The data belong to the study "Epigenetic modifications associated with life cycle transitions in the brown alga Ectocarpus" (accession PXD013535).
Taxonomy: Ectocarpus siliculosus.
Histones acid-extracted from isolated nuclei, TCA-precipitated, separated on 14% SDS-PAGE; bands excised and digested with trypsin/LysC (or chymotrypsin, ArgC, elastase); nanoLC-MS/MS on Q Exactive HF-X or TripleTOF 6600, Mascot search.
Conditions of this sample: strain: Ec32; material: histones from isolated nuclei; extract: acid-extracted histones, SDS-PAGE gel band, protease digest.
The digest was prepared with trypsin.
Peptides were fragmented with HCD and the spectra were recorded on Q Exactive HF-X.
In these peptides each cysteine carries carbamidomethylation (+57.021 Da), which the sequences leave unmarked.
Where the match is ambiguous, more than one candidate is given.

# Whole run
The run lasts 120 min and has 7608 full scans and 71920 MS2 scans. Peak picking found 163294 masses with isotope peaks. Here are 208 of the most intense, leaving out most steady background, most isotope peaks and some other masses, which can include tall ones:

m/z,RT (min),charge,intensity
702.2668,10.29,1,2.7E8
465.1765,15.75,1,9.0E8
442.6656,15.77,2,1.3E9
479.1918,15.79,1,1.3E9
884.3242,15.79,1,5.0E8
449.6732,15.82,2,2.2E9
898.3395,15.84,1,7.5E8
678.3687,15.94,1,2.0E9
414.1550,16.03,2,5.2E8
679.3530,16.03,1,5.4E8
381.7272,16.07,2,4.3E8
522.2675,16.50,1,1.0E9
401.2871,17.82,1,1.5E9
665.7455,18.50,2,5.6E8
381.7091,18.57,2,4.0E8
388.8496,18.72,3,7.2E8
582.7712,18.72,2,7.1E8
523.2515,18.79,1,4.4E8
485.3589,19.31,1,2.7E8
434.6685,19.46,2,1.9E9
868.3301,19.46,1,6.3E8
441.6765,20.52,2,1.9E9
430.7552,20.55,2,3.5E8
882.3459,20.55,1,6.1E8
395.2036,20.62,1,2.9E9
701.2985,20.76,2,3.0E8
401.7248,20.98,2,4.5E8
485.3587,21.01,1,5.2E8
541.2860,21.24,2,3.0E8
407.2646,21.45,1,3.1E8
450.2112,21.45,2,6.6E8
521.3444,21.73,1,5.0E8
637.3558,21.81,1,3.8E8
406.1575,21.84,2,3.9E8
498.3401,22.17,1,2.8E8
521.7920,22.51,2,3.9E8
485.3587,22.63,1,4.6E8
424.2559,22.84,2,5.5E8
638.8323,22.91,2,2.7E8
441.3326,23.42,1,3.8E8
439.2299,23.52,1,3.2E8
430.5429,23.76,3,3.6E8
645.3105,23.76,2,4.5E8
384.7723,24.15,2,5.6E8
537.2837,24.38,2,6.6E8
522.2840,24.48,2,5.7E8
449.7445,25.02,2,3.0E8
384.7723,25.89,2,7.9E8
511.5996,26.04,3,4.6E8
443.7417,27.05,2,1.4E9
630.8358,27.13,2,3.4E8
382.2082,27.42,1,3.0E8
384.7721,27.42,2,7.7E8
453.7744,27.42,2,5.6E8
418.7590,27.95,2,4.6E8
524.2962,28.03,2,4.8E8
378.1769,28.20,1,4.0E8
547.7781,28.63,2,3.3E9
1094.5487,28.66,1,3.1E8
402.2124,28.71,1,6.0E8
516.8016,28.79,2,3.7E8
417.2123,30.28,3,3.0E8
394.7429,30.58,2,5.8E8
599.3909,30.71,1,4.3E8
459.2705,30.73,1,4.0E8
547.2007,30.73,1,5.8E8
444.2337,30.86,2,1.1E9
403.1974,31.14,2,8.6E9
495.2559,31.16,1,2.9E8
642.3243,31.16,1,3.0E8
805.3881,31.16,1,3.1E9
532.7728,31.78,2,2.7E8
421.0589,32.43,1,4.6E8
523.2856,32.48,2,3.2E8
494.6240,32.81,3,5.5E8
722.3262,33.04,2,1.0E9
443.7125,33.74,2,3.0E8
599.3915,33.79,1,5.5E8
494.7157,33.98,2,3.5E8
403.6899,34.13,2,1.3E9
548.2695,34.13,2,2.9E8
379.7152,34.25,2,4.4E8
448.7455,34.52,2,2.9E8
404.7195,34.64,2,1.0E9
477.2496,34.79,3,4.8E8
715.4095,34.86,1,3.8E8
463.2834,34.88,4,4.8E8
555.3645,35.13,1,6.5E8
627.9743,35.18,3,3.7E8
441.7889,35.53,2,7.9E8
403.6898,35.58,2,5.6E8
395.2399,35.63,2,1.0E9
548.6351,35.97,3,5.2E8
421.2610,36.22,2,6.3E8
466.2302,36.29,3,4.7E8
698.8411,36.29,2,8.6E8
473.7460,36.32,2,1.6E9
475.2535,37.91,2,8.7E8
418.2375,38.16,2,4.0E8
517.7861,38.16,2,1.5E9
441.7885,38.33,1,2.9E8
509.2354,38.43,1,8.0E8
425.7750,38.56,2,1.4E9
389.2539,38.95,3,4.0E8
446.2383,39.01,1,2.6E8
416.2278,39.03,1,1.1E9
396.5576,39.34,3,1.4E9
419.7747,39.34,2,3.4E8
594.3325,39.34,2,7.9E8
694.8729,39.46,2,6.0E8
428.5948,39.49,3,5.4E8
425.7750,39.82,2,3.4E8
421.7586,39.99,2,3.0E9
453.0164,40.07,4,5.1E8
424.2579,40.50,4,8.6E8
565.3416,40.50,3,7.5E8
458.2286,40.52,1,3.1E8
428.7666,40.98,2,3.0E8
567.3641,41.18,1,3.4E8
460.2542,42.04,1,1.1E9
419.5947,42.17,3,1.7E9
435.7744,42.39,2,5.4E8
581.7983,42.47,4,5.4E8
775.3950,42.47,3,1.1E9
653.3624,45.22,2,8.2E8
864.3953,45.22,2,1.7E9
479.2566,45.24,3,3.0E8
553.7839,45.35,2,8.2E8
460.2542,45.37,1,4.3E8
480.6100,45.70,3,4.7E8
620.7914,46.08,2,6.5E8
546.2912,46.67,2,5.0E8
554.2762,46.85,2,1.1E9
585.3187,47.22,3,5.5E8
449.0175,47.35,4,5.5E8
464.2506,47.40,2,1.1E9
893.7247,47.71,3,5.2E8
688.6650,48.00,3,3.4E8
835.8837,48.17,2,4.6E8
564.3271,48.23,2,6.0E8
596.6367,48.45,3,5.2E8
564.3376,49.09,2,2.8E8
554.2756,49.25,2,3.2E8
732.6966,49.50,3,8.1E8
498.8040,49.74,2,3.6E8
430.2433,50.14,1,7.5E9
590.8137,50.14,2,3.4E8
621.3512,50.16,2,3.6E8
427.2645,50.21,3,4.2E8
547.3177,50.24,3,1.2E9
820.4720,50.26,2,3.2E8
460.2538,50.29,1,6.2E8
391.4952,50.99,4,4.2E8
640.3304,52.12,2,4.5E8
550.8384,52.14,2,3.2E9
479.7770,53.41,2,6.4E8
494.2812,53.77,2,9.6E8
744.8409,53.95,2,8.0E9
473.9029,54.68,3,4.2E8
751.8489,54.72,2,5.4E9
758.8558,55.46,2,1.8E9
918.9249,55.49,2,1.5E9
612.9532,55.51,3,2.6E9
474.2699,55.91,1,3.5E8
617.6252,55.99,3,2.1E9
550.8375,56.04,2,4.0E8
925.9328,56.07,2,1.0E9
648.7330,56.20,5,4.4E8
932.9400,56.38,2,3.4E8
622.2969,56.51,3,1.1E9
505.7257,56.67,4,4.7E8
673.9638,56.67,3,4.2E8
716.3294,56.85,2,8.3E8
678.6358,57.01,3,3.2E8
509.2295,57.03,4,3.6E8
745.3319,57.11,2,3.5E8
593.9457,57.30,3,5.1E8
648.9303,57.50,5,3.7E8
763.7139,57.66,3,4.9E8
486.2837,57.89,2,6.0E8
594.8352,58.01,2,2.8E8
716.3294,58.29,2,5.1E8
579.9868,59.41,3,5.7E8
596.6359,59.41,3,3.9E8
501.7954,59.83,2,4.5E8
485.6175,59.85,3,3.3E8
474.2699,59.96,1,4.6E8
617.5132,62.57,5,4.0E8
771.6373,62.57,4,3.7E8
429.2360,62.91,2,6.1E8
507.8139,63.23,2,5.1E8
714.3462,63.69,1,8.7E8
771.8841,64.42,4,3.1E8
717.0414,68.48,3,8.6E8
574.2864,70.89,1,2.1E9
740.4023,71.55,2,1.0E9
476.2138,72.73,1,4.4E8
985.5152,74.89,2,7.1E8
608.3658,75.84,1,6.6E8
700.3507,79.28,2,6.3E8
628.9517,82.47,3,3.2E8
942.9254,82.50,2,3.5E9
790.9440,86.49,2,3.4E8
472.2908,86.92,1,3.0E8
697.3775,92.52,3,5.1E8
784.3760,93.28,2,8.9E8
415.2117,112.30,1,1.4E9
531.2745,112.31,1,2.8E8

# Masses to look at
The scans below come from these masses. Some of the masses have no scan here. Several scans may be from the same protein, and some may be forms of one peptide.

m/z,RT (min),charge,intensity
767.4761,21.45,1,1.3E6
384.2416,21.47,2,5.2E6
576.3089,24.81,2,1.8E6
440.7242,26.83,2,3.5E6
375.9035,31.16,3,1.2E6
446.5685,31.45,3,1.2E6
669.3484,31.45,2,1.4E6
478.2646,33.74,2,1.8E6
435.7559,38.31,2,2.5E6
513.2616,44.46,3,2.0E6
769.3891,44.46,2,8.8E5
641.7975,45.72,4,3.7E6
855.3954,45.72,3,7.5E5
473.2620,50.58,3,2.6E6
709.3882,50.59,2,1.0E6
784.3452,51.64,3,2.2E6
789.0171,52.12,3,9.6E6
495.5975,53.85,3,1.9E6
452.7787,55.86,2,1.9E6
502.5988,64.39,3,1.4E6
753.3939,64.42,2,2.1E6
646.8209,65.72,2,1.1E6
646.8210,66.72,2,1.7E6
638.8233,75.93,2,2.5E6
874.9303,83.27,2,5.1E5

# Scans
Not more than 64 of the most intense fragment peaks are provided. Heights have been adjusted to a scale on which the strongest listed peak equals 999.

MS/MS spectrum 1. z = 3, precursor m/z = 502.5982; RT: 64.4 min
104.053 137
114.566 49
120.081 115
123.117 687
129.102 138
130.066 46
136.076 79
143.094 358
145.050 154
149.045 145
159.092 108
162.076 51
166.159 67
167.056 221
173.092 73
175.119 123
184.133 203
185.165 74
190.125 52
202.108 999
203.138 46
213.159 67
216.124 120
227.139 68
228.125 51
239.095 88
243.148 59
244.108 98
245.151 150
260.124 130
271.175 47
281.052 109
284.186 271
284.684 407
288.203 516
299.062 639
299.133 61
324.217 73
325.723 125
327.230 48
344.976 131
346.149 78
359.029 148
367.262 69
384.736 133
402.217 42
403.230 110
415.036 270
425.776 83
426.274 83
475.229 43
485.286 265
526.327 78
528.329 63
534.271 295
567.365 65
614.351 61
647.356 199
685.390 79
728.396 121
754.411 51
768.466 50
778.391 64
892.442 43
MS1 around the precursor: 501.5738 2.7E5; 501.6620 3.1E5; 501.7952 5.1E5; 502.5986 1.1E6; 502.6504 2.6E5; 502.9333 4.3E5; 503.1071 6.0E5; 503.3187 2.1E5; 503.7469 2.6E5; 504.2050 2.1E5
Top candidate: TKAEAINMLMDLR - firm
Protein: Peptidyl-prolyl cis-trans isomerase (Esi_0038_0163, D8LM37)
Fragment matches: 288.203 (y2+), 534.271 (y4+), 647.356 (y5+), 104.053 (imm(M)), 175.119 (y1+), 728.396 (b7+), 403.230 (y3+), 778.391 (y6+), 614.351 (b6+), 271.175 (y2-NH3+), 892.442 (y7+)

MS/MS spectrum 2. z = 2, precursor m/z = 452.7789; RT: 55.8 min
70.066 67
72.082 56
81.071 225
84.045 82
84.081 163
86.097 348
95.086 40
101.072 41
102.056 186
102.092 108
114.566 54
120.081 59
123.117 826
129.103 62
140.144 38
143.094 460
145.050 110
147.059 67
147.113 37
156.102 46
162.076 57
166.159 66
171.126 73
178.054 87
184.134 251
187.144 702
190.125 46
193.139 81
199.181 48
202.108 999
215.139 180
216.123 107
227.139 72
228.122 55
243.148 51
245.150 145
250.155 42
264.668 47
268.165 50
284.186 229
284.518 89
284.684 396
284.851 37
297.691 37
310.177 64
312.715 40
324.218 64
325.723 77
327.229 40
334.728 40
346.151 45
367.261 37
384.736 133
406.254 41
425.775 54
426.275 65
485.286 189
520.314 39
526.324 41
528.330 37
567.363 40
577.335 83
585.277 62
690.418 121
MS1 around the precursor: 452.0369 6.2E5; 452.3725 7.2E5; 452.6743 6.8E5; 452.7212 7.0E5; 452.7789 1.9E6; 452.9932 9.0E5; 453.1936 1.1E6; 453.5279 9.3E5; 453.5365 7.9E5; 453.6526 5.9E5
Top candidate: TLLGPLYK - firm
Protein: Uncharacterized protein (Esi_0075_0023, D7G6H8)
Fragment matches: 187.144 (a2+), 86.097 (imm(L/I)), 215.139 (b2+), 84.081 (imm(K-NH3)), 690.418 (y6+), 577.335 (y5+), 70.066 (imm(P)), 310.177 (y2+), 129.103 (y1-H2O+), 520.314 (y4+), 147.113 (y1+)

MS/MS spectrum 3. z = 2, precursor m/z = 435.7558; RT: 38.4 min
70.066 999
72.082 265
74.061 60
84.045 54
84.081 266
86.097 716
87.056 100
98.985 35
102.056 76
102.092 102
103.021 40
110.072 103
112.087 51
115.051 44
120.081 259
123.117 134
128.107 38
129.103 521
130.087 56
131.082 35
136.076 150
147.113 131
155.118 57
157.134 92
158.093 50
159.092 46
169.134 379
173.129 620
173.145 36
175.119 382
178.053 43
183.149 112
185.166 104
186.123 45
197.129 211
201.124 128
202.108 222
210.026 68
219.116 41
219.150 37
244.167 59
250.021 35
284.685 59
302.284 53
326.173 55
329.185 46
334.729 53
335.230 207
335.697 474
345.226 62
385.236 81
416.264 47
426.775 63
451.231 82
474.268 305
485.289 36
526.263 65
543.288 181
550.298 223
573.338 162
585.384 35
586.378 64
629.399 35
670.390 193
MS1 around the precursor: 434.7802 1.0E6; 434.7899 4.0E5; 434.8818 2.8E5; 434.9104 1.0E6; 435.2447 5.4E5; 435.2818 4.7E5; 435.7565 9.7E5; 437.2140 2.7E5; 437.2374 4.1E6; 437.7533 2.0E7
Top candidate: SIPVEVAR - firm
Protein: Uncharacterized protein (Esi_0075_0023, D7G6H8)
Fragment matches: 70.066 (imm(P)), 86.097 (imm(L/I)), 173.129 (a2+), 335.697 (y6++), 175.119 (y1+), 169.134 (internal-PV-CO), 474.268 (y4+), 72.082 (imm(V)), 197.129 (internal-PV), 670.390 (y6+), 573.338 (y5+), 201.124 (b2+), 102.056 (imm(E)), 345.226 (y3+), 326.173 (internal-PVE), 84.045 (imm(E-H2O)), 112.087 (imm(R-NH3)), 158.093 (y1-NH3+)

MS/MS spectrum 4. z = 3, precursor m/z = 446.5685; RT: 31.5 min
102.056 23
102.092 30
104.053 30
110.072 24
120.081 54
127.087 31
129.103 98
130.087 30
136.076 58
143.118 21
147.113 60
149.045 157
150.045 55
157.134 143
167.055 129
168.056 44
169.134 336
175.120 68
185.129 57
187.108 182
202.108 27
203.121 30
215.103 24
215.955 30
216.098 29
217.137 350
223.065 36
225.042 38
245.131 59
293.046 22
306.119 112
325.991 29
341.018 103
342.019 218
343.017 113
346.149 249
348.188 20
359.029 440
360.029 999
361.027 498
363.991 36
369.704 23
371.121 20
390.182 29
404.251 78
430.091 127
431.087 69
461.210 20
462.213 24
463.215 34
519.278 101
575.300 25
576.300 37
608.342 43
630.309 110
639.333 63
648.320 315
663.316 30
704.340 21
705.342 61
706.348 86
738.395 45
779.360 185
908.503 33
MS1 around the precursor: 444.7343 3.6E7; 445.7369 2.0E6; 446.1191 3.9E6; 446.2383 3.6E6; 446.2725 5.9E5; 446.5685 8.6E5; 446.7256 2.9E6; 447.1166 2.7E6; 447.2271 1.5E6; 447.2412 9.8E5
Top candidate: DVSQGLVGQHAAR - good
Protein: RuvB-like helicase (Esi_0254_0027, D8LJG0)
Fragment matches: 187.108 (a2+), 175.120 (y1+), 639.333 (y6+), 738.395 (y7+), 908.503 (y9+), 215.103 (b2+), 110.072 (imm(H)), 369.704 (y7++)

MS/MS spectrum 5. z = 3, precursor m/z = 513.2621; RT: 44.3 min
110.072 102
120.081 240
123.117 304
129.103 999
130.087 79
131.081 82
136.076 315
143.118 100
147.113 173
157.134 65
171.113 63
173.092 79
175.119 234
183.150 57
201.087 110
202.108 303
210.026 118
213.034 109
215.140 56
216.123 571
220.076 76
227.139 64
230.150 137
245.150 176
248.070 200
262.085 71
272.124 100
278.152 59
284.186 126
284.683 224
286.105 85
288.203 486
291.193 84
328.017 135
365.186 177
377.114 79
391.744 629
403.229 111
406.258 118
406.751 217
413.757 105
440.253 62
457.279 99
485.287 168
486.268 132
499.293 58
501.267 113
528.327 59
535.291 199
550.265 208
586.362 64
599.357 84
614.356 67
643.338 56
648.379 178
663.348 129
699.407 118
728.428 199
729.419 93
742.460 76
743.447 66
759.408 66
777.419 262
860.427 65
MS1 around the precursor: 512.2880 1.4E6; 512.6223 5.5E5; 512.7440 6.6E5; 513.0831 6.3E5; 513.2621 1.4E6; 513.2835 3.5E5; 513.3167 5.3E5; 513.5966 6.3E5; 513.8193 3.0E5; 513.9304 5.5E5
Against scan 1, the neutral mass is about 31.99 Da heavier. Recurring here: scan 1's b6+, y1+, y2+ and y3+.
Top candidate: TKAEAINM[Oxidation]LM[Oxidation]DLR - good
Protein: Peptidyl-prolyl cis-trans isomerase (Esi_0038_0163, D8LM37)
Fragment matches: 288.203 (y2+), 175.119 (y1+), 550.265 (y4+), 230.150 (b2+), 486.268 (y4-CH4SO+), 663.348 (y5+), 501.267 (b5+), 403.229 (y3+), 614.356 (b6+), 860.427 (y7-CH4SO+)

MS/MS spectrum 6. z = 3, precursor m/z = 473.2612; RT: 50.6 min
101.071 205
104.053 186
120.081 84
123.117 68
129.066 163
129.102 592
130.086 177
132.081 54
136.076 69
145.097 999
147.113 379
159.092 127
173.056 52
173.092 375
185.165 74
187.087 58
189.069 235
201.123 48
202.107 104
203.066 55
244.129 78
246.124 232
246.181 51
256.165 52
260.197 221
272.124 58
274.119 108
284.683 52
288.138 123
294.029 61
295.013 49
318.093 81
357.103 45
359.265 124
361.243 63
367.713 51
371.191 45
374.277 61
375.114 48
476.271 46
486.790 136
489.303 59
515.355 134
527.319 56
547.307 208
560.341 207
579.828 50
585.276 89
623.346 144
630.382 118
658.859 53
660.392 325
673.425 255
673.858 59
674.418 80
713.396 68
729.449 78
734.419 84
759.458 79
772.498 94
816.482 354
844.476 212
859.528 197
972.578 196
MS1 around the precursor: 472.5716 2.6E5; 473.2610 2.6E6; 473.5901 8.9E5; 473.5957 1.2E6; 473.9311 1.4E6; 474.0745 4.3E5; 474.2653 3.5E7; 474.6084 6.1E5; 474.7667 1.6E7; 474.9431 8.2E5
Top candidate: TASWKDVDGVVIK - firm
Protein: Peptidyl-prolyl cis-trans isomerase (Esi_0038_0163, D8LM37)
Fragment matches: 145.097 (a2+), 129.102 (y1-H2O+), 147.113 (y1+), 173.092 (b2+), 260.197 (y2+), 844.476 (y8+), 972.578 (y9+), 130.086 (y1-NH3+), 623.346 (y11++), 486.790 (y9++), 515.355 (y5+), 159.092 (imm(W)), 359.265 (y3+), 630.382 (y6+), 729.449 (y7+), 272.124 (internal-VDG), 658.859 (y12++), 256.165 (internal-GVV), 579.828 (y10++), 371.191 (internal-VDGV)

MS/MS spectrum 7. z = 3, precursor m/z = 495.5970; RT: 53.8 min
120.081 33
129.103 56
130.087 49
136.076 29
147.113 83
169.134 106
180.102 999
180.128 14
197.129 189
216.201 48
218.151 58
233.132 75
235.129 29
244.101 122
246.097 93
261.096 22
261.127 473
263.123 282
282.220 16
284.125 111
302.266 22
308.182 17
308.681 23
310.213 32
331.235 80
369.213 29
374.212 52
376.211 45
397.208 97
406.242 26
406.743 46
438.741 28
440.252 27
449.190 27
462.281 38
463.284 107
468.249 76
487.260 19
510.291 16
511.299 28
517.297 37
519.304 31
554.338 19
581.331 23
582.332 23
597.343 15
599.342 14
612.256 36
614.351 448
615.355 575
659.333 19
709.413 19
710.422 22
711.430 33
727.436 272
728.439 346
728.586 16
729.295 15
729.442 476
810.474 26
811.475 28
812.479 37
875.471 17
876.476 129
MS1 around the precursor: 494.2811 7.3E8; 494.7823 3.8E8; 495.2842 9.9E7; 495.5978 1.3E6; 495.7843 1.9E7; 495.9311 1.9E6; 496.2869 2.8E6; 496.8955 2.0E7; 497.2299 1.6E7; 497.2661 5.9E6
Top candidate: unassigned
Some peaks fit a peptide that may have been co-isolated: LM[Oxidation]LPGELAK, charge 2, m/z 494.28; its peaks: 147.113 (y1+), 218.151 (y2+), 261.127 (b2+), 331.235 (y3+), 374.212 (b3+), 517.297 (y5+), 614.351 (y6+), 727.436 (y7+)

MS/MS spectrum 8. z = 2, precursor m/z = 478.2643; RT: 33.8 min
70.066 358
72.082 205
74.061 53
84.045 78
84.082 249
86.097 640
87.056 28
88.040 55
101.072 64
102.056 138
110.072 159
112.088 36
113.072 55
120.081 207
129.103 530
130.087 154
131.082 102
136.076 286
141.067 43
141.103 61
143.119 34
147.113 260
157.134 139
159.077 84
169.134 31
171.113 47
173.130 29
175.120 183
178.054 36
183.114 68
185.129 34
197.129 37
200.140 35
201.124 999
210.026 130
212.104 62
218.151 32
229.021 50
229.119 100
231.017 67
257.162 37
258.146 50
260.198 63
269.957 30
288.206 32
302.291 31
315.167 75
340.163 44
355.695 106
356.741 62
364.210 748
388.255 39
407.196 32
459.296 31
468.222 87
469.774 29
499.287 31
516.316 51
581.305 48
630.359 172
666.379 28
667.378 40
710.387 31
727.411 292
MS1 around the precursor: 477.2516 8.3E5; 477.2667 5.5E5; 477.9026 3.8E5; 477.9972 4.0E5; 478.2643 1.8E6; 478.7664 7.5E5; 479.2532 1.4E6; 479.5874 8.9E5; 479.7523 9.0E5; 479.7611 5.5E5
Top candidate: DLPNQQLK - firm
Protein: RNA-binding protein (Esi_0040_0126, D7G0F3)
Fragment matches: 201.124 (a2+), 364.210 (y6++), 86.097 (imm(L/I)), 129.103 (y1-H2O+), 70.066 (imm(P)), 727.411 (y6+), 147.113 (y1+), 84.082 (imm(K-NH3)), 630.359 (y5+), 130.087 (y1-NH3+), 355.695 (y6-NH3++), 229.119 (b2+), 468.222 (internal-PNQQ), 84.045 (imm(Q-NH3)), 101.072 (imm(Q)), 260.198 (y2+), 212.104 (internal-PN), 88.040 (a1+), 516.316 (y4+), 581.305 (internal-PNQQL), 340.163 (internal-PNQ), 388.255 (y3+), 499.287 (y4-NH3+), 710.387 (y6-NH3+), 87.056 (imm(N))

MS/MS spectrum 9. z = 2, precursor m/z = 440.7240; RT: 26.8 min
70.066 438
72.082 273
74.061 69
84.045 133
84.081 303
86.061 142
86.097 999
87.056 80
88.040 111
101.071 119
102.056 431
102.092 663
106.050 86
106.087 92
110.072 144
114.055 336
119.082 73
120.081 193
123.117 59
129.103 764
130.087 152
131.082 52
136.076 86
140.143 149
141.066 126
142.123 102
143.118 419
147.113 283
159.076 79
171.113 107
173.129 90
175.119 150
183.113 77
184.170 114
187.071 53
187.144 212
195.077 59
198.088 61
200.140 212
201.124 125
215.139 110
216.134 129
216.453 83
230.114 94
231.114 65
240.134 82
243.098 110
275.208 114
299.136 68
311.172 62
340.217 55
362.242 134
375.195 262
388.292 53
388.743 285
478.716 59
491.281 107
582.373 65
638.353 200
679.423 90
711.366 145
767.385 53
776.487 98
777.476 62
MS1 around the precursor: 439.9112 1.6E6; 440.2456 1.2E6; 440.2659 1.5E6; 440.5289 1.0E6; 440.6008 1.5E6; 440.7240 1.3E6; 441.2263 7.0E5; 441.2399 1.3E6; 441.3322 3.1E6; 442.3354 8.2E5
Top candidate: no confident match

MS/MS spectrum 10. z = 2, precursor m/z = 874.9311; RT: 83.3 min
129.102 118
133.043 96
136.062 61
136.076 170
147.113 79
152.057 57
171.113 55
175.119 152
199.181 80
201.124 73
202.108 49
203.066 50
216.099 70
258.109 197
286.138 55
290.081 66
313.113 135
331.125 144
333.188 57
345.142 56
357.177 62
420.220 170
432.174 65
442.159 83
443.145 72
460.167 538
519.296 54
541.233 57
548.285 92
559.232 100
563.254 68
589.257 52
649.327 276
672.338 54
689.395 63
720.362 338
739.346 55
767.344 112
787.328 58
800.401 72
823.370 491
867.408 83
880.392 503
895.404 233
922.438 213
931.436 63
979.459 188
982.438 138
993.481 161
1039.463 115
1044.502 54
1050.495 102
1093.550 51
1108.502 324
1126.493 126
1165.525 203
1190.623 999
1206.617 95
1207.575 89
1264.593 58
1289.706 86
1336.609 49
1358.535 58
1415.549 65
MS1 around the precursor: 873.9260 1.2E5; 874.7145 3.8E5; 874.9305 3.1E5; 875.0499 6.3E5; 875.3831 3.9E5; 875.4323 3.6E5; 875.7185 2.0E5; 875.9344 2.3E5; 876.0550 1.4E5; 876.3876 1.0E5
Top candidate: DSQEVPFEQGLQMLK - firm
Protein: RNA-binding protein (Esi_0040_0126, D7G0F3)
Fragment matches: 1190.623 (y10+), 460.167 (b4+), 331.125 (b3+), 313.113 (b3-H2O+), 129.102 (y1-H2O+), 559.232 (b5+), 442.159 (b4-H2O+), 147.113 (y1+), 443.145 (b4-NH3+), 432.174 (a4+), 689.395 (y6+), 357.177 (internal-QEV), 345.142 (internal-SQE), 519.296 (y4+), 672.338 (internal-PFEQGL), 203.066 (b2+)

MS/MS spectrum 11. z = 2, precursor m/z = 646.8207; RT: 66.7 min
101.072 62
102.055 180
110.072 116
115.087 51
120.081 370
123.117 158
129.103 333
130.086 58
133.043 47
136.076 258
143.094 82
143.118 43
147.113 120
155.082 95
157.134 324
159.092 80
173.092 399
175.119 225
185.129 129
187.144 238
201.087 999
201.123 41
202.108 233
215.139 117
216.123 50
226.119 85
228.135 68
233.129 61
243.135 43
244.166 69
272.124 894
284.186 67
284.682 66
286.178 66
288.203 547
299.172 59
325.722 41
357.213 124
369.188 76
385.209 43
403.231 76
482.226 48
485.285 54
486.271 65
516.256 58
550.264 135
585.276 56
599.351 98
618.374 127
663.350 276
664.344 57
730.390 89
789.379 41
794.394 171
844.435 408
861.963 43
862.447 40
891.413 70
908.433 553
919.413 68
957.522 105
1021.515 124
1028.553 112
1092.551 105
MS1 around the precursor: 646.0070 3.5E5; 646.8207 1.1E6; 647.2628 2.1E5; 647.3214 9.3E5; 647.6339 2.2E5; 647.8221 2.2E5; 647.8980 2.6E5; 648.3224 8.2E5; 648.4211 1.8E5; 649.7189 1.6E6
Compared with scan 5, the neutral mass is about 245.14 Da lighter. Shared peaks include scan 5's y1+, y2+, y3+, y4+ and y5+.
Top candidate: AEAINMLM[Oxidation]DLR - firm
Protein: Peptidyl-prolyl cis-trans isomerase (Esi_0038_0163, D8LM37)
Fragment matches: 201.087 (b2+), 272.124 (b3+), 908.433 (y7+), 288.203 (y2+), 844.435 (y7-CH4SO+), 173.092 (a2+), 157.134 (internal-AI-CO), 663.350 (y5+), 175.119 (y1+), 102.055 (imm(E)), 794.394 (y6+), 550.264 (y4+), 185.129 (internal-AI), 1021.515 (y8+), 357.213 (a4+), 1028.553 (y9-CH4SO+), 1092.551 (y9+), 957.522 (y8-CH4SO+), 599.351 (y5-CH4SO+), 730.390 (y6-CH4SO+), 403.231 (y3+), 891.413 (y7-NH3+), 228.135 (internal-IN), 486.271 (y4-CH4SO+), 299.172 (internal-AIN), 482.226 (b5-NH3+), 385.209 (b4+)

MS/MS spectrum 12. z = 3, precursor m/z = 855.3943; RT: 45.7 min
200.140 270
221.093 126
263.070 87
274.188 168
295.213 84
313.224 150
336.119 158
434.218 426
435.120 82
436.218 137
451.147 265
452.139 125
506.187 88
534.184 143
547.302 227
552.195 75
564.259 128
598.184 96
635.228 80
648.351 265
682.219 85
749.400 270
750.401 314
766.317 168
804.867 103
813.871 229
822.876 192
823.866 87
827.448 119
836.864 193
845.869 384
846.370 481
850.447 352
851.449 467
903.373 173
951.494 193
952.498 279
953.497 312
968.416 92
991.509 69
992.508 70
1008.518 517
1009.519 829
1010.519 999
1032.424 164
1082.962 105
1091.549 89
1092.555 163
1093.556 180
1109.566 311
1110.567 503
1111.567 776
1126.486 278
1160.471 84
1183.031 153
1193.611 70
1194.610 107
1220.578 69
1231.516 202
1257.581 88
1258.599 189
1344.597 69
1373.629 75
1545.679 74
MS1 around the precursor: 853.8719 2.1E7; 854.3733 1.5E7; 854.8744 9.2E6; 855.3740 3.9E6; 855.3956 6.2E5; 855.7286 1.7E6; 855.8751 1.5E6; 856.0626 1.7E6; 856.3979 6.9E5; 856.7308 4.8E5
Top candidate: AKISTQEDFAEIAQEHSDCGSAR[Methyl] - firm
Protein: Peptidyl-prolyl cis-trans isomerase (Esi_0038_0163, D8LM37)
Fragment matches: 846.370 (y15++), 1126.486 (y20++), 200.140 (b2+), 1231.516 (y11+), 822.876 (b15-NH3++), 903.373 (y8+), 766.317 (y7+), 1032.424 (y9+), 1183.031 (y21++), 313.224 (b3+), 564.259 (y5+), 1082.962 (y19++), 968.416 (y17++), 1091.549 (b10+), 295.213 (b3-H2O+), 1160.471 (y10+), 1344.597 (y12+), 1220.578 (b11+)
Likely co-fragmented peptide: YGDDM[Oxidation]TGTTTTLCVR, charge 2, m/z 853.87; its peaks: 221.093 (b2+), 274.188 (y2+), 336.119 (b3+), 434.218 (y3+), 451.147 (b4+), 547.302 (y4+), 598.184 (b5+), 648.351 (y5+), 749.400 (y6+), 850.447 (y7+), 951.494 (y8+), 1008.518 (y9+), 1109.566 (y10+)

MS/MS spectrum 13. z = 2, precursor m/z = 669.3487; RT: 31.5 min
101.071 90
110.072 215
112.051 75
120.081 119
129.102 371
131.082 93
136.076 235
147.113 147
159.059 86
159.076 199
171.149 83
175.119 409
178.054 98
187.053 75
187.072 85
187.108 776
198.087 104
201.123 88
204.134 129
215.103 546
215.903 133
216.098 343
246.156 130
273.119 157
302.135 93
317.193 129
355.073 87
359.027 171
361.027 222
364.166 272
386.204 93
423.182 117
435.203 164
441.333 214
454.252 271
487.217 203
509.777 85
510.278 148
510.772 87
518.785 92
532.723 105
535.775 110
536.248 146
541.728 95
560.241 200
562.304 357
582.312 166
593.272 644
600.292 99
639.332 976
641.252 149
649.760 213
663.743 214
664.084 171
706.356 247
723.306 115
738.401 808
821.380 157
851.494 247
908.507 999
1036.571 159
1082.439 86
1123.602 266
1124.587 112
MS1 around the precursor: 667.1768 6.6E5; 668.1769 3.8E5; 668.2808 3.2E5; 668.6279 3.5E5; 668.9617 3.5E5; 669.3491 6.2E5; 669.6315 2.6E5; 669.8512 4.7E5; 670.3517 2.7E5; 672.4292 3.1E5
Same neutral mass as scan 4, in a different charge state and at about the same time. The peaks in common include that scan's b2+, y1+, y6+, y7+ and y9+.
Top candidate: DVSQGLVGQHAAR - firm
Protein: RuvB-like helicase (Esi_0254_0027, D8LJG0)
Fragment matches: 908.507 (y9+), 639.332 (y6+), 738.401 (y7+), 187.108 (a2+), 215.103 (b2+), 175.119 (y1+), 562.304 (y11++), 216.098 (internal-SQ), 454.252 (y4+), 1123.602 (y11+), 851.494 (y8+), 110.072 (imm(H)), 487.217 (b5+), 582.312 (y5+), 1036.571 (y10+), 273.119 (internal-SQG), 510.278 (y10-NH3++), 246.156 (y2+), 317.193 (y3+), 198.087 (internal-SQ-H2O), 600.292 (b6+), 302.135 (b3+), 386.204 (internal-SQGL), 518.785 (y10++), 101.071 (imm(Q))

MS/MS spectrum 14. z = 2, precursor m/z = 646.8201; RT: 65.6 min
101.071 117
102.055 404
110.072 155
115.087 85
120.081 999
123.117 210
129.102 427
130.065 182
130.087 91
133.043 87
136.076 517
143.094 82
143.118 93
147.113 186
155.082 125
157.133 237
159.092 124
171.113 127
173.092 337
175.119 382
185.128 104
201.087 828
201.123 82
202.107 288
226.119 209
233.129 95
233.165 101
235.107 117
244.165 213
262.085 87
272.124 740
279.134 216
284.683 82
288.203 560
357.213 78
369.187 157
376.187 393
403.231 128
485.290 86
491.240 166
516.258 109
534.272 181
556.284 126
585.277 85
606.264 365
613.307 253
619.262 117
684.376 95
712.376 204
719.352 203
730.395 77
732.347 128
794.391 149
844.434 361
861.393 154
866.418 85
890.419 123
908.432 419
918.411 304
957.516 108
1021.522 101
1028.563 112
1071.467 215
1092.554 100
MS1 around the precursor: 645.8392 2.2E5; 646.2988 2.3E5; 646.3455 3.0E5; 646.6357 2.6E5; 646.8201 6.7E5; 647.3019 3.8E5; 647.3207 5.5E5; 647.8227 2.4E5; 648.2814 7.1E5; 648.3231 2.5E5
The same precursor as scan 11. A modification may sit on another residue here, which would move the fragments between the two sites. Recurring here: that scan's b3+, y1+, y2+, y3+, y6+, y7+, y8+ and y9+.
Top candidate: AEAINM[Oxidation]LMDLR - firm
Protein: Peptidyl-prolyl cis-trans isomerase (Esi_0038_0163, D8LM37)
Fragment matches: 201.087 (b2+), 272.124 (b3+), 288.203 (y2+), 908.432 (y7+), 102.055 (imm(E)), 175.119 (y1+), 844.434 (y7-CH4SO+), 173.092 (a2+), 534.272 (y4+), 794.391 (y6+), 403.231 (y3+), 890.419 (b8+), 1028.563 (y9-CH4SO+), 516.258 (y4-H2O+), 957.516 (y8-CH4SO+), 1021.522 (y8+), 1092.554 (y9+), 730.395 (y6-CH4SO+)

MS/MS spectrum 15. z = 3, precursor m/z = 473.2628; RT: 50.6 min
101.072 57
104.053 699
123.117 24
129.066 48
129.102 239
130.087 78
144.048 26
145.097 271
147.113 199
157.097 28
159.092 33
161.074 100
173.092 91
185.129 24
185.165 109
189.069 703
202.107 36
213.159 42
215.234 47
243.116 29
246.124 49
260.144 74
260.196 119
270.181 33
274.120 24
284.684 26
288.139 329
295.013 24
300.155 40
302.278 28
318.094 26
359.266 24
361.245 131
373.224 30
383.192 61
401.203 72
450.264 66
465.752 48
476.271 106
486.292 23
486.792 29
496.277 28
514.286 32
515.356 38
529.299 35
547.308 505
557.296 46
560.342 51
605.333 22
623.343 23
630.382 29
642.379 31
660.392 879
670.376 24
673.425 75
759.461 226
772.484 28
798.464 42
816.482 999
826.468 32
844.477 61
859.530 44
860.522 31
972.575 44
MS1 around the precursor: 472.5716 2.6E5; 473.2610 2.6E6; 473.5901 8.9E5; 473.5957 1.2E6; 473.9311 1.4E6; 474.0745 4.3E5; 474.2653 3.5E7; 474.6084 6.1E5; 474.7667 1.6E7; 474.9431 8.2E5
The same precursor as scan 6 and at about the same time. The peaks in common include scan 6's y2+, y3+, y5+, y6+, y8+, y9+, y9++ and y11++.
Top candidate: TASWKDVDGVVIK - good
Protein: Peptidyl-prolyl cis-trans isomerase (Esi_0038_0163, D8LM37)
Fragment matches: 145.097 (a2+), 129.102 (y1-H2O+), 147.113 (y1+), 260.196 (y2+), 173.092 (b2+), 130.087 (y1-NH3+), 844.477 (y8+), 972.575 (y9+), 515.356 (y5+), 159.092 (imm(W)), 826.468 (y8-H2O+), 486.792 (y9++), 630.382 (y6+), 359.266 (y3+), 623.343 (y11++)

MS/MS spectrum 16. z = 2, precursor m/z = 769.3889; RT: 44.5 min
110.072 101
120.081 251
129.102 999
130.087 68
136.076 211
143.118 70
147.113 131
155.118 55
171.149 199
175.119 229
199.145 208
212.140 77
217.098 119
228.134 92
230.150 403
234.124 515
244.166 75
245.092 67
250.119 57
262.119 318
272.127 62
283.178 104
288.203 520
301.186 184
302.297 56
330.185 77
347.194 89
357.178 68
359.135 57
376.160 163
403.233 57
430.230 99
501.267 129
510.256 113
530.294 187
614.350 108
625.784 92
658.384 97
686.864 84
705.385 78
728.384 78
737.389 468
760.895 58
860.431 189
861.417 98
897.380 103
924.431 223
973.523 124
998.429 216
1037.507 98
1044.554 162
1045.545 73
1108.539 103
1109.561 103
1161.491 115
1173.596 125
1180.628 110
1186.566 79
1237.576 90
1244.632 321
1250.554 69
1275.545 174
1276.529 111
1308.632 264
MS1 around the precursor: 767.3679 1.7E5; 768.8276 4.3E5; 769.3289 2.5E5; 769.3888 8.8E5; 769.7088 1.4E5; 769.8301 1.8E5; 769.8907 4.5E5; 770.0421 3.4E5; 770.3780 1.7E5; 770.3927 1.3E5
The same neutral mass as scan 5, in a different charge state and at about the same time. Shared peaks include scan 5's b2+, b5+, b6+, y1+, y2+ and y3+.
Top candidate: TKAEAINM[Oxidation]LM[Oxidation]DLR - firm
Protein: Peptidyl-prolyl cis-trans isomerase (Esi_0038_0163, D8LM37)
Fragment matches: 288.203 (y2+), 737.389 (prec-CH4SO++), 230.150 (b2+), 1244.632 (y11-CH4SO+), 1308.632 (y11+), 175.119 (y1+), 924.431 (y7+), 860.431 (y7-CH4SO+), 301.186 (b3+), 1044.554 (y9-CH4SO+), 501.267 (b5+), 1173.596 (y10-CH4SO+), 510.256 (y8-H2O++), 614.350 (b6+), 283.178 (b3-H2O+), 1108.539 (y9+), 430.230 (b4+), 1037.507 (y8+), 625.784 (b11++), 1237.576 (y10+), 728.384 (b7+), 212.140 (b2-H2O+), 1250.554 (b11+), 403.233 (y3+)

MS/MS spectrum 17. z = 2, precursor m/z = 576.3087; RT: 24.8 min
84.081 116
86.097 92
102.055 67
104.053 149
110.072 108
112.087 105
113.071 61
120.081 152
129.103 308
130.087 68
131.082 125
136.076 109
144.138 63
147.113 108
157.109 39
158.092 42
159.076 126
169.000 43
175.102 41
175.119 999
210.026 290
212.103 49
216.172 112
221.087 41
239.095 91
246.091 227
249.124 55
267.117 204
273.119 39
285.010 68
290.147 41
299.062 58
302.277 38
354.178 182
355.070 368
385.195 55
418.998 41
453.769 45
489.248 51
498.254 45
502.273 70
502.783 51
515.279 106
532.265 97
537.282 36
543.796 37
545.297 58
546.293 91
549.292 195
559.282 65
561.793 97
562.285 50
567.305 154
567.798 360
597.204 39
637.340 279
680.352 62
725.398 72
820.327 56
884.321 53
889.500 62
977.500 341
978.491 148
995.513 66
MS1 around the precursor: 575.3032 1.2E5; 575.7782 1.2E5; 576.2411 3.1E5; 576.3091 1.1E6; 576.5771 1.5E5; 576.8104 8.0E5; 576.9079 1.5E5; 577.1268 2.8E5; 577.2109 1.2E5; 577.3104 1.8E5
Top candidate: unassigned

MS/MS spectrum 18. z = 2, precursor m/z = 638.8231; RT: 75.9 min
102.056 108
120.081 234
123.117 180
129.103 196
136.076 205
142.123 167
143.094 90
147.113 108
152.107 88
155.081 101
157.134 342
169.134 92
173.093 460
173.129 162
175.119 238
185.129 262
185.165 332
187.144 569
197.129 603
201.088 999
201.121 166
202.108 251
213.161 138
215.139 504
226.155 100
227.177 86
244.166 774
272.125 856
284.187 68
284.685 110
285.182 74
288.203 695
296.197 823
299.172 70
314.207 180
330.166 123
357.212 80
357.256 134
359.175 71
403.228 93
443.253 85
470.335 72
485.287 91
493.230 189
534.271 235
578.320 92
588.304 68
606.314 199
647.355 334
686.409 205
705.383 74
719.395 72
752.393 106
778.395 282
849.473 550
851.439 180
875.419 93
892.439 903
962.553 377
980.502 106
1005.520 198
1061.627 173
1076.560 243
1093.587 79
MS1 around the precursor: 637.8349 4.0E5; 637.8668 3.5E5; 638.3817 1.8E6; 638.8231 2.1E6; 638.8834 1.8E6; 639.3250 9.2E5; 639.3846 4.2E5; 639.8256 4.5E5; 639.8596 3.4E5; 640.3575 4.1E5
Against scan 14, the neutral mass is about 15.99 Da lighter. Shared peaks include scan 14's b2+, b3+, y1+, y2+, y3+ and y4+. Moved by the same mass: that scan's y6+ to 778.395, y7+ to 892.439, y8+ to 1005.520, y9+ to 1076.560.
Top candidate: AEAINMLMDLR - firm
Protein: Peptidyl-prolyl cis-trans isomerase (Esi_0038_0163, D8LM37)
Fragment matches: 201.088 (b2+), 892.439 (y7+), 272.125 (b3+), 288.203 (y2+), 173.093 (a2+), 647.355 (y5+), 778.395 (y6+), 1076.560 (y9+), 175.119 (y1+), 534.271 (y4+), 1005.520 (y8+), 102.056 (imm(E)), 403.228 (y3+), 875.419 (y7-NH3+), 359.175 (internal-INM), 299.172 (internal-AIN)
Likely co-fragmented peptide: LTVIYSELLPK, charge 2, m/z 638.38; its peaks: 147.113 (y1+), 215.139 (b2+), 244.166 (y2+), 314.207 (b3+), 470.335 (y4+), 686.409 (y6+), 849.473 (y7+), 962.553 (y8+), 1061.627 (y9+)

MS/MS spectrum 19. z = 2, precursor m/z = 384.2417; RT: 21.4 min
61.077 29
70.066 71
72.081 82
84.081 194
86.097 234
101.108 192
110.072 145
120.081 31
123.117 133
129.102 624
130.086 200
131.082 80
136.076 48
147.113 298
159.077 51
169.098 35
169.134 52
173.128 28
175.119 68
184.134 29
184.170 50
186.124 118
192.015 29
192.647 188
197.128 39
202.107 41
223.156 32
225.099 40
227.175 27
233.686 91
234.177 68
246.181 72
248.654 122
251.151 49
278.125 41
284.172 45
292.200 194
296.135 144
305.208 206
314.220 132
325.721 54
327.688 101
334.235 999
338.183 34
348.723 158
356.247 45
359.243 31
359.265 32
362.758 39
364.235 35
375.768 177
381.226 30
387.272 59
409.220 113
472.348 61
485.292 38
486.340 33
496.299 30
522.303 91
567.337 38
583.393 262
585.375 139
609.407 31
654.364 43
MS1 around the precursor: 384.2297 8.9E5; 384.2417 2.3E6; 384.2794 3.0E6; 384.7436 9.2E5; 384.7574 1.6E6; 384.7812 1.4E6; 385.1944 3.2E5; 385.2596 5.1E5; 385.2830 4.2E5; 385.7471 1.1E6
Top candidate: ASHILVK - firm
Protein: Peptidyl-prolyl cis-trans isomerase (Esi_0038_0163, D8LM37)
Fragment matches: 129.102 (y1-H2O+), 147.113 (y1+), 86.097 (imm(L/I)), 305.208 (y5++), 130.086 (y1-NH3+), 84.081 (imm(K-NH3)), 101.108 (imm(K)), 348.723 (y6++), 110.072 (imm(H)), 296.135 (b3+), 409.220 (b4+), 522.303 (b5+), 72.081 (imm(V)), 131.082 (a2+), 246.181 (y2+), 472.348 (y4+), 159.077 (b2+), 278.125 (b3-H2O+), 364.235 (internal-HIL), 338.183 (internal-SHI), 359.265 (y3+), 609.407 (y5+), 381.226 (a4+)

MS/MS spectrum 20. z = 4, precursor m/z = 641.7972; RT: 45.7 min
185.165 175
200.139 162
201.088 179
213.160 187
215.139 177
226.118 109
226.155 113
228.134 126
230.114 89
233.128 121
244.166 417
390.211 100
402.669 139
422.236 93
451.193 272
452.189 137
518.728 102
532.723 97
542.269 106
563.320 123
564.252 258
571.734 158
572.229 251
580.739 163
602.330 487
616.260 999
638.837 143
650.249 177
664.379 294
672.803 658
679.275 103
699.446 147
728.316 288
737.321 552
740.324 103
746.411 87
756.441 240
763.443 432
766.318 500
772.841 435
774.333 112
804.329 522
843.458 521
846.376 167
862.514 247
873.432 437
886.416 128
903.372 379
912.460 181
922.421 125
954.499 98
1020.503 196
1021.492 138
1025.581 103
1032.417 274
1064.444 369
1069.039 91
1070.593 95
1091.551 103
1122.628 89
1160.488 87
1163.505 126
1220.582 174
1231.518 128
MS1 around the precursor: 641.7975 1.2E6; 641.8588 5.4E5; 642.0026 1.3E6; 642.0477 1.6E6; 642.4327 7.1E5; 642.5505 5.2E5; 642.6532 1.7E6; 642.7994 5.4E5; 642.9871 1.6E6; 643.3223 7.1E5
The same neutral mass as scan 12, at another charge and at about the same time. The peaks in common include scan 12's b11+, y5+, y7+, y8+, y9+, y10+, y11+ and y15++.
Top candidate: AKISTQEDFAEIAQEHSDCGSAR[Methyl] - firm
Protein: Peptidyl-prolyl cis-trans isomerase (Esi_0038_0163, D8LM37)
Fragment matches: 616.260 (y11++), 672.803 (y12++), 737.321 (y13++), 766.318 (y7+), 873.432 (b8+), 772.841 (y14++), 903.372 (y8+), 728.316 (y13-H2O++), 1032.417 (y9+), 564.252 (y5+), 572.229 (y10-NH3++), 1020.503 (b9+), 201.088 (internal-AE), 1220.582 (b11+), 846.376 (y15++), 580.739 (y10++), 200.139 (b2+), 571.734 (y10-H2O++), 452.189 (y8++), 1231.518 (y11+), 679.275 (y6+), 1091.551 (b10+), 230.114 (internal-TQ), 1160.488 (y10+)

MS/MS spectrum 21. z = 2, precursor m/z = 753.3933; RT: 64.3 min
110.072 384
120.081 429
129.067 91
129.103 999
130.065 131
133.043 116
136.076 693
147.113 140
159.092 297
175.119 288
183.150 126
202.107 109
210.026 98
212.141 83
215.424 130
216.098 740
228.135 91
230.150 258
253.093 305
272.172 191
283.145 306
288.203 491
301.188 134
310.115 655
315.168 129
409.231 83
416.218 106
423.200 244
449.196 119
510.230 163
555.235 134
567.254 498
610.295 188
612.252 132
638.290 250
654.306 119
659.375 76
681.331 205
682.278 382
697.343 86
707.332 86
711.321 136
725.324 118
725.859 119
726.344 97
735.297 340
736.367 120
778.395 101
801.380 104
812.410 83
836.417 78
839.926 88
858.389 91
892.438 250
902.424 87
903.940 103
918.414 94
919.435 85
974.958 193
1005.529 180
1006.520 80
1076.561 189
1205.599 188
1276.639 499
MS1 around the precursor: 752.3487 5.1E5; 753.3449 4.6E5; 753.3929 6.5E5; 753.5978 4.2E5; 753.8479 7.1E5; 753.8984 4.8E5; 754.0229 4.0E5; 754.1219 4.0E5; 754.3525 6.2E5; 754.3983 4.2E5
The same neutral mass as scan 1, in a different charge state and at about the same time. The peaks in common include scan 1's y1+, y2+, y6+ and y7+.
Top candidate: TKAEAINMLMDLR - firm
Protein: Peptidyl-prolyl cis-trans isomerase (Esi_0038_0163, D8LM37)
Fragment matches: 1276.639 (y11+), 288.203 (y2+), 175.119 (y1+), 230.150 (b2+), 892.438 (y7+), 1076.561 (y9+), 1205.599 (y10+), 1005.529 (y8+), 301.188 (b3+), 778.395 (y6+), 212.141 (b2-H2O+)

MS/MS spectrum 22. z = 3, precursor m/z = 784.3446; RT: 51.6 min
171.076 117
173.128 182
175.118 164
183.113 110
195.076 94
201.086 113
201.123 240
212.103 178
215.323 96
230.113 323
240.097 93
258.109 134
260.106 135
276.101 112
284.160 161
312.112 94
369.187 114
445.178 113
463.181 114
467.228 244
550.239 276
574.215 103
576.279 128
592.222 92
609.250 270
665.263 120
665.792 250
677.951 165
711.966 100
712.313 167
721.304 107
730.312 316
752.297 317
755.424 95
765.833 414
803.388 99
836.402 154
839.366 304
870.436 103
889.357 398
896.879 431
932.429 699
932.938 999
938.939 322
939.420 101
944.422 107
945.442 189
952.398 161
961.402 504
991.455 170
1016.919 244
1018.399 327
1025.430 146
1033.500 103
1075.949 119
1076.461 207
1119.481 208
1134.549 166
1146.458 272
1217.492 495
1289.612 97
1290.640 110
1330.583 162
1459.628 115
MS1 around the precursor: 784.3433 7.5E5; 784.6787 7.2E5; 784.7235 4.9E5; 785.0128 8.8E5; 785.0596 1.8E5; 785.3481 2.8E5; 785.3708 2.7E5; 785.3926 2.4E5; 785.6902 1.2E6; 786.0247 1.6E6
Top candidate: ISTQEDFAEIAQEHSDCGSAR - firm
Protein: Peptidyl-prolyl cis-trans isomerase (Esi_0038_0163, D8LM37)
Fragment matches: 961.402 (y17++), 1217.492 (y11+), 896.879 (y16++), 765.833 (y14++), 889.357 (y8+), 1018.399 (y9+), 230.113 (internal-TQ), 752.297 (y7+), 730.312 (y13++), 839.366 (y15++), 550.239 (y5+), 1146.458 (y10+), 609.250 (y11++), 665.792 (y12++), 1016.919 (y18-NH3++), 201.123 (b2+), 173.128 (a2+), 212.103 (internal-TQ-H2O), 175.118 (y1+), 1330.583 (y12+), 952.398 (y17-H2O++), 284.160 (b3-H2O+), 1025.430 (y18++), 258.109 (internal-QE), 665.263 (y6+), 1075.949 (y19++), 1459.628 (y13+), 463.181 (internal-EDFA), 201.086 (internal-AE), 445.178 (y8++), 183.113 (b2-H2O+), 721.304 (y13-H2O++), 240.097 (internal-QE-H2O)

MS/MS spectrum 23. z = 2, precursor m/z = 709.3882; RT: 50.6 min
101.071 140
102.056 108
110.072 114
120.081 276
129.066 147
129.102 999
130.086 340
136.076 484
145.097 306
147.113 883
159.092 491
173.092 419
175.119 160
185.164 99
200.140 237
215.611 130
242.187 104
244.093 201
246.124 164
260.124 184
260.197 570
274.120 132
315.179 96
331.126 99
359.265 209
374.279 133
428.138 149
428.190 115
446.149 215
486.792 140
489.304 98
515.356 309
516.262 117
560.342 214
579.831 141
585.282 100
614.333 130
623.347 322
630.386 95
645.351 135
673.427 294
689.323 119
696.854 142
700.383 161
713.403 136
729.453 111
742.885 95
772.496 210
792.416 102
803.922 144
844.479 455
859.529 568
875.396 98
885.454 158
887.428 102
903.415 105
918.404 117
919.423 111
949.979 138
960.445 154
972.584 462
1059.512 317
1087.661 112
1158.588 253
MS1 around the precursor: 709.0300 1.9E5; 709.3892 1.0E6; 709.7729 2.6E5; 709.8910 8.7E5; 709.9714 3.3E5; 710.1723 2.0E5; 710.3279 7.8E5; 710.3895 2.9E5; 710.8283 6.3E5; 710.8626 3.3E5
The same neutral mass as scan 6, in a different charge state and at about the same time. Shared peaks include that scan's y5+, y6+, y7+, y8+, y9+, y9++, y10++ and y11++.
Top candidate: TASWKDVDGVVIK - firm
Protein: Peptidyl-prolyl cis-trans isomerase (Esi_0038_0163, D8LM37)
Fragment matches: 129.102 (y1-H2O+), 147.113 (y1+), 260.197 (y2+), 159.092 (imm(W)), 972.584 (y9+), 844.479 (y8+), 173.092 (b2+), 130.086 (y1-NH3+), 623.347 (y11++), 1059.512 (b10+), 515.356 (y5+), 145.097 (a2+), 1158.588 (b11+), 359.265 (y3+), 260.124 (b3+), 246.124 (internal-SW-CO), 700.383 (prec-H2O++), 960.445 (b9+), 579.831 (y10++), 486.792 (y9++), 274.120 (internal-SW), 689.323 (b6+), 428.190 (b4-H2O+), 729.453 (y7+), 903.415 (b8+), 242.187 (y2-H2O+), 630.386 (y6+)

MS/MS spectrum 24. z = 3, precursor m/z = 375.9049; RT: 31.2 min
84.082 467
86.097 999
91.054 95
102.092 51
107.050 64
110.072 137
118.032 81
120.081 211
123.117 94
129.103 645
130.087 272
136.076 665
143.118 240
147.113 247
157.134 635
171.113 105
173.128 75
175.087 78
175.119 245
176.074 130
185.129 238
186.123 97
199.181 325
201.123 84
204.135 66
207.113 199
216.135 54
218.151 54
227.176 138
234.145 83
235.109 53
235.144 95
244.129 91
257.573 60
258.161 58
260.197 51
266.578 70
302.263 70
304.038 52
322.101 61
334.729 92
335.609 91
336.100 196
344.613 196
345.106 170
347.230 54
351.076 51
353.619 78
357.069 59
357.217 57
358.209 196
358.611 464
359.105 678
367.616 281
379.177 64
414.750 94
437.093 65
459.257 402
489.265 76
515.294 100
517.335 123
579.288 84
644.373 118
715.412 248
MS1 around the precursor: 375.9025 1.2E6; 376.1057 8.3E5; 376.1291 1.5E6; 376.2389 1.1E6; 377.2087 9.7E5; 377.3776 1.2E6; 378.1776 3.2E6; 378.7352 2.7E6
Top candidate: AILLAGKPGTGK - firm
Protein: RuvB-like helicase (Esi_0254_0027, D8LJG0)
Fragment matches: 86.097 (imm(L/I)), 129.103 (y1-H2O+), 157.134 (a2+), 84.082 (imm(K-NH3)), 459.257 (y5+), 130.087 (y1-NH3+), 715.412 (y8+), 147.113 (y1+), 185.129 (b2+), 358.209 (y8++), 644.373 (y7+), 186.123 (y2-H2O+), 414.750 (y9++), 204.135 (y2+)

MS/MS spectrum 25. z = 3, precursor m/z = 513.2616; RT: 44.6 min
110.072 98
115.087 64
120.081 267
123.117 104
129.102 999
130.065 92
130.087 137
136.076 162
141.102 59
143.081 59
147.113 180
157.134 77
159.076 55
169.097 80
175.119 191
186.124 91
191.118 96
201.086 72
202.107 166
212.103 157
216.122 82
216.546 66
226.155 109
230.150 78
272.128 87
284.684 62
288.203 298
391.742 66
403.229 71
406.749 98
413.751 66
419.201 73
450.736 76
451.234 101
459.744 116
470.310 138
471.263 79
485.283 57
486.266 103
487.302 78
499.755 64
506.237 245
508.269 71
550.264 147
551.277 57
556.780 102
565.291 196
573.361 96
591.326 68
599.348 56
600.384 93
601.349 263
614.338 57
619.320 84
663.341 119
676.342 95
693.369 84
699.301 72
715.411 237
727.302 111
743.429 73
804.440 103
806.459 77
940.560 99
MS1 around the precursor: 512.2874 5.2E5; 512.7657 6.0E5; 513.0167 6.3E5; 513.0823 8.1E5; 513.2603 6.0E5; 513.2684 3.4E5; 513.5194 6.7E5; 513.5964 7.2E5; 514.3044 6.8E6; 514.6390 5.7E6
Same neutral mass as scan 16, at another charge and at about the same time. Shared peaks include that scan's b2+, y1+, y2+ and y3+.
Top candidate: TKAEAINM[Oxidation]LM[Oxidation]DLR - good
Protein: Peptidyl-prolyl cis-trans isomerase (Esi_0038_0163, D8LM37)
Fragment matches: 288.203 (y2+), 175.119 (y1+), 550.264 (y4+), 663.341 (y5+), 486.266 (y4-CH4SO+), 230.150 (b2+), 403.229 (y3+), 599.348 (y5-CH4SO+)

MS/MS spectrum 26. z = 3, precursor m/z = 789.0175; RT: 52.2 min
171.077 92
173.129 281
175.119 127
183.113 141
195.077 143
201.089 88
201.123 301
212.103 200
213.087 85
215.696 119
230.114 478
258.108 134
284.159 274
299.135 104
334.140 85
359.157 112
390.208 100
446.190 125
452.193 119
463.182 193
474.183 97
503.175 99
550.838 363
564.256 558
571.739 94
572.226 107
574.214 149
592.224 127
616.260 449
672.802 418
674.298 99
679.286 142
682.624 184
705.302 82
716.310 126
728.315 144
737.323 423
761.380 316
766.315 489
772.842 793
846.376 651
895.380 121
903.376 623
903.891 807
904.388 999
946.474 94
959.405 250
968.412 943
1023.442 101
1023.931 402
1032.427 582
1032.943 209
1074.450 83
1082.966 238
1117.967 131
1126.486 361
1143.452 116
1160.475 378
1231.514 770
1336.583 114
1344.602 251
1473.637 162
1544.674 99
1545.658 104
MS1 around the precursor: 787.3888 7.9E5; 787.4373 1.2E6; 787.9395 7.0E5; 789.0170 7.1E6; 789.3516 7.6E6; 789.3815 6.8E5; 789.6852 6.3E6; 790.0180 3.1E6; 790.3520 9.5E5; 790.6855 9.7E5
Compared with scan 22, the neutral mass is about 14.02 Da heavier. Recurring here: that scan's b2+. Moved by the same mass, divided by the ion's charge: that scan's y5+ to 564.256, y6+ to 679.286, y7+ to 766.315, y8+ to 903.376, y8++ to 452.193.
Top candidate: ISTQEDFAEIAQEHSDCGSAR[Methyl] - firm
Protein: Peptidyl-prolyl cis-trans isomerase (Esi_0038_0163, D8LM37)
Fragment matches: 904.388 (y16++ M+1), 968.412 (y17++), 903.891 (y16++), 772.842 (y14++), 1231.514 (y11+), 846.376 (y15++), 903.376 (y8+), 1032.427 (y9+), 564.256 (y5+), 766.315 (y7+), 230.114 (internal-TQ), 616.260 (y11++), 737.323 (y13++), 672.802 (y12++), 1023.931 (y18-NH3++), 1160.475 (y10+), 1126.486 (y20++), 201.123 (b2+), 173.129 (a2+), 284.159 (b3-H2O+), 1344.602 (y12+), 959.405 (y17-H2O++), 1082.966 (y19++), 212.103 (internal-TQ-H2O), 463.182 (internal-EDFA), 1473.637 (y13+), 728.315 (y13-H2O++), 679.286 (y6+), 183.113 (b2-H2O+), 258.108 (internal-QE), 1117.967 (y20-NH3++), 446.190 (internal-STQE), 895.380 (y16-NH3++), 452.193 (y8++), 1143.452 (y10-NH3+), 359.157 (internal-TQE), 572.226 (y10-NH3++), 1023.442 (y18-H2O++), 1544.674 (y14+), 674.298 (b6+), 474.183 (internal-TQED), 571.739 (y10-H2O++), 201.089 (internal-AE), 334.140 (internal-DFA), 1074.450 (y19-NH3++)

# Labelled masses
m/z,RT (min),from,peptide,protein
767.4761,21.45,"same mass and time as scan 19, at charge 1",ASHILVK,Peptidyl-prolyl cis-trans isomerase (D8LM37)
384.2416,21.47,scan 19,ASHILVK,Peptidyl-prolyl cis-trans isomerase (D8LM37)
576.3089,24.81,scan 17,unknown,-
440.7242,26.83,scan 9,unknown,-
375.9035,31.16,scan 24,AILLAGKPGTGK,RuvB-like helicase (D8LJG0)
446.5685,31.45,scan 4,DVSQGLVGQHAAR,RuvB-like helicase (D8LJG0)
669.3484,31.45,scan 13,DVSQGLVGQHAAR,RuvB-like helicase (D8LJG0)
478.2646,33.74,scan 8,DLPNQQLK,RNA-binding protein (D7G0F3)
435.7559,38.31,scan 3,SIPVEVAR,Uncharacterized protein (D7G6H8)
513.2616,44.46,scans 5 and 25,TKAEAINM[Oxidation]LM[Oxidation]DLR,Peptidyl-prolyl cis-trans isomerase (D8LM37)
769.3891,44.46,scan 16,TKAEAINM[Oxidation]LM[Oxidation]DLR,Peptidyl-prolyl cis-trans isomerase (D8LM37)
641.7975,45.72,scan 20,AKISTQEDFAEIAQEHSDCGSAR[Methyl],Peptidyl-prolyl cis-trans isomerase (D8LM37)
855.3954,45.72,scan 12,AKISTQEDFAEIAQEHSDCGSAR[Methyl],Peptidyl-prolyl cis-trans isomerase (D8LM37)
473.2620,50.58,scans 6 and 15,TASWKDVDGVVIK,Peptidyl-prolyl cis-trans isomerase (D8LM37)
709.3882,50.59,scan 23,TASWKDVDGVVIK,Peptidyl-prolyl cis-trans isomerase (D8LM37)
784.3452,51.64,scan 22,ISTQEDFAEIAQEHSDCGSAR,Peptidyl-prolyl cis-trans isomerase (D8LM37)
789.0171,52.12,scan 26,ISTQEDFAEIAQEHSDCGSAR[Methyl],Peptidyl-prolyl cis-trans isomerase (D8LM37)
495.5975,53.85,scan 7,unknown,-
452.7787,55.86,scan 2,TLLGPLYK,Uncharacterized protein (D7G6H8)
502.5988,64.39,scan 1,TKAEAINMLMDLR,Peptidyl-prolyl cis-trans isomerase (D8LM37)
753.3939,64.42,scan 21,TKAEAINMLMDLR,Peptidyl-prolyl cis-trans isomerase (D8LM37)
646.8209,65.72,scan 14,AEAINM[Oxidation]LMDLR,Peptidyl-prolyl cis-trans isomerase (D8LM37)
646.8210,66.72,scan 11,AEAINMLM[Oxidation]DLR,Peptidyl-prolyl cis-trans isomerase (D8LM37)
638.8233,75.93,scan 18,AEAINMLMDLR,Peptidyl-prolyl cis-trans isomerase (D8LM37)
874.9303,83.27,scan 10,DSQEVPFEQGLQMLK,RNA-binding protein (D7G0F3)

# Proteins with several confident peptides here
- Scans 1, 5, 6, 11, 12, 14, 15, 16, 18, 19, 20, 21, 22, 23, 25 and 26: 6 peptides of Peptidyl-prolyl cis-trans isomerase (Esi_0038_0163, D8LM37). These scans cover residues 3-9, 16-28 and 31-66 of its 84 residues.
- Scans 2 and 3: 2 peptides of Uncharacterized protein (Esi_0075_0023, D7G6H8). These scans cover residues 38-53 of its 227 residues.
- Scans 4, 13 and 24: 2 peptides of RuvB-like helicase (Esi_0254_0027, D8LJG0). These scans cover residues 41-53 and 72-83 of its 481 residues.
- Scans 8 and 10: 2 peptides of RNA-binding protein (Esi_0040_0126, D7G0F3). These scans cover residues 456-463 and 478-492 of its 543 residues.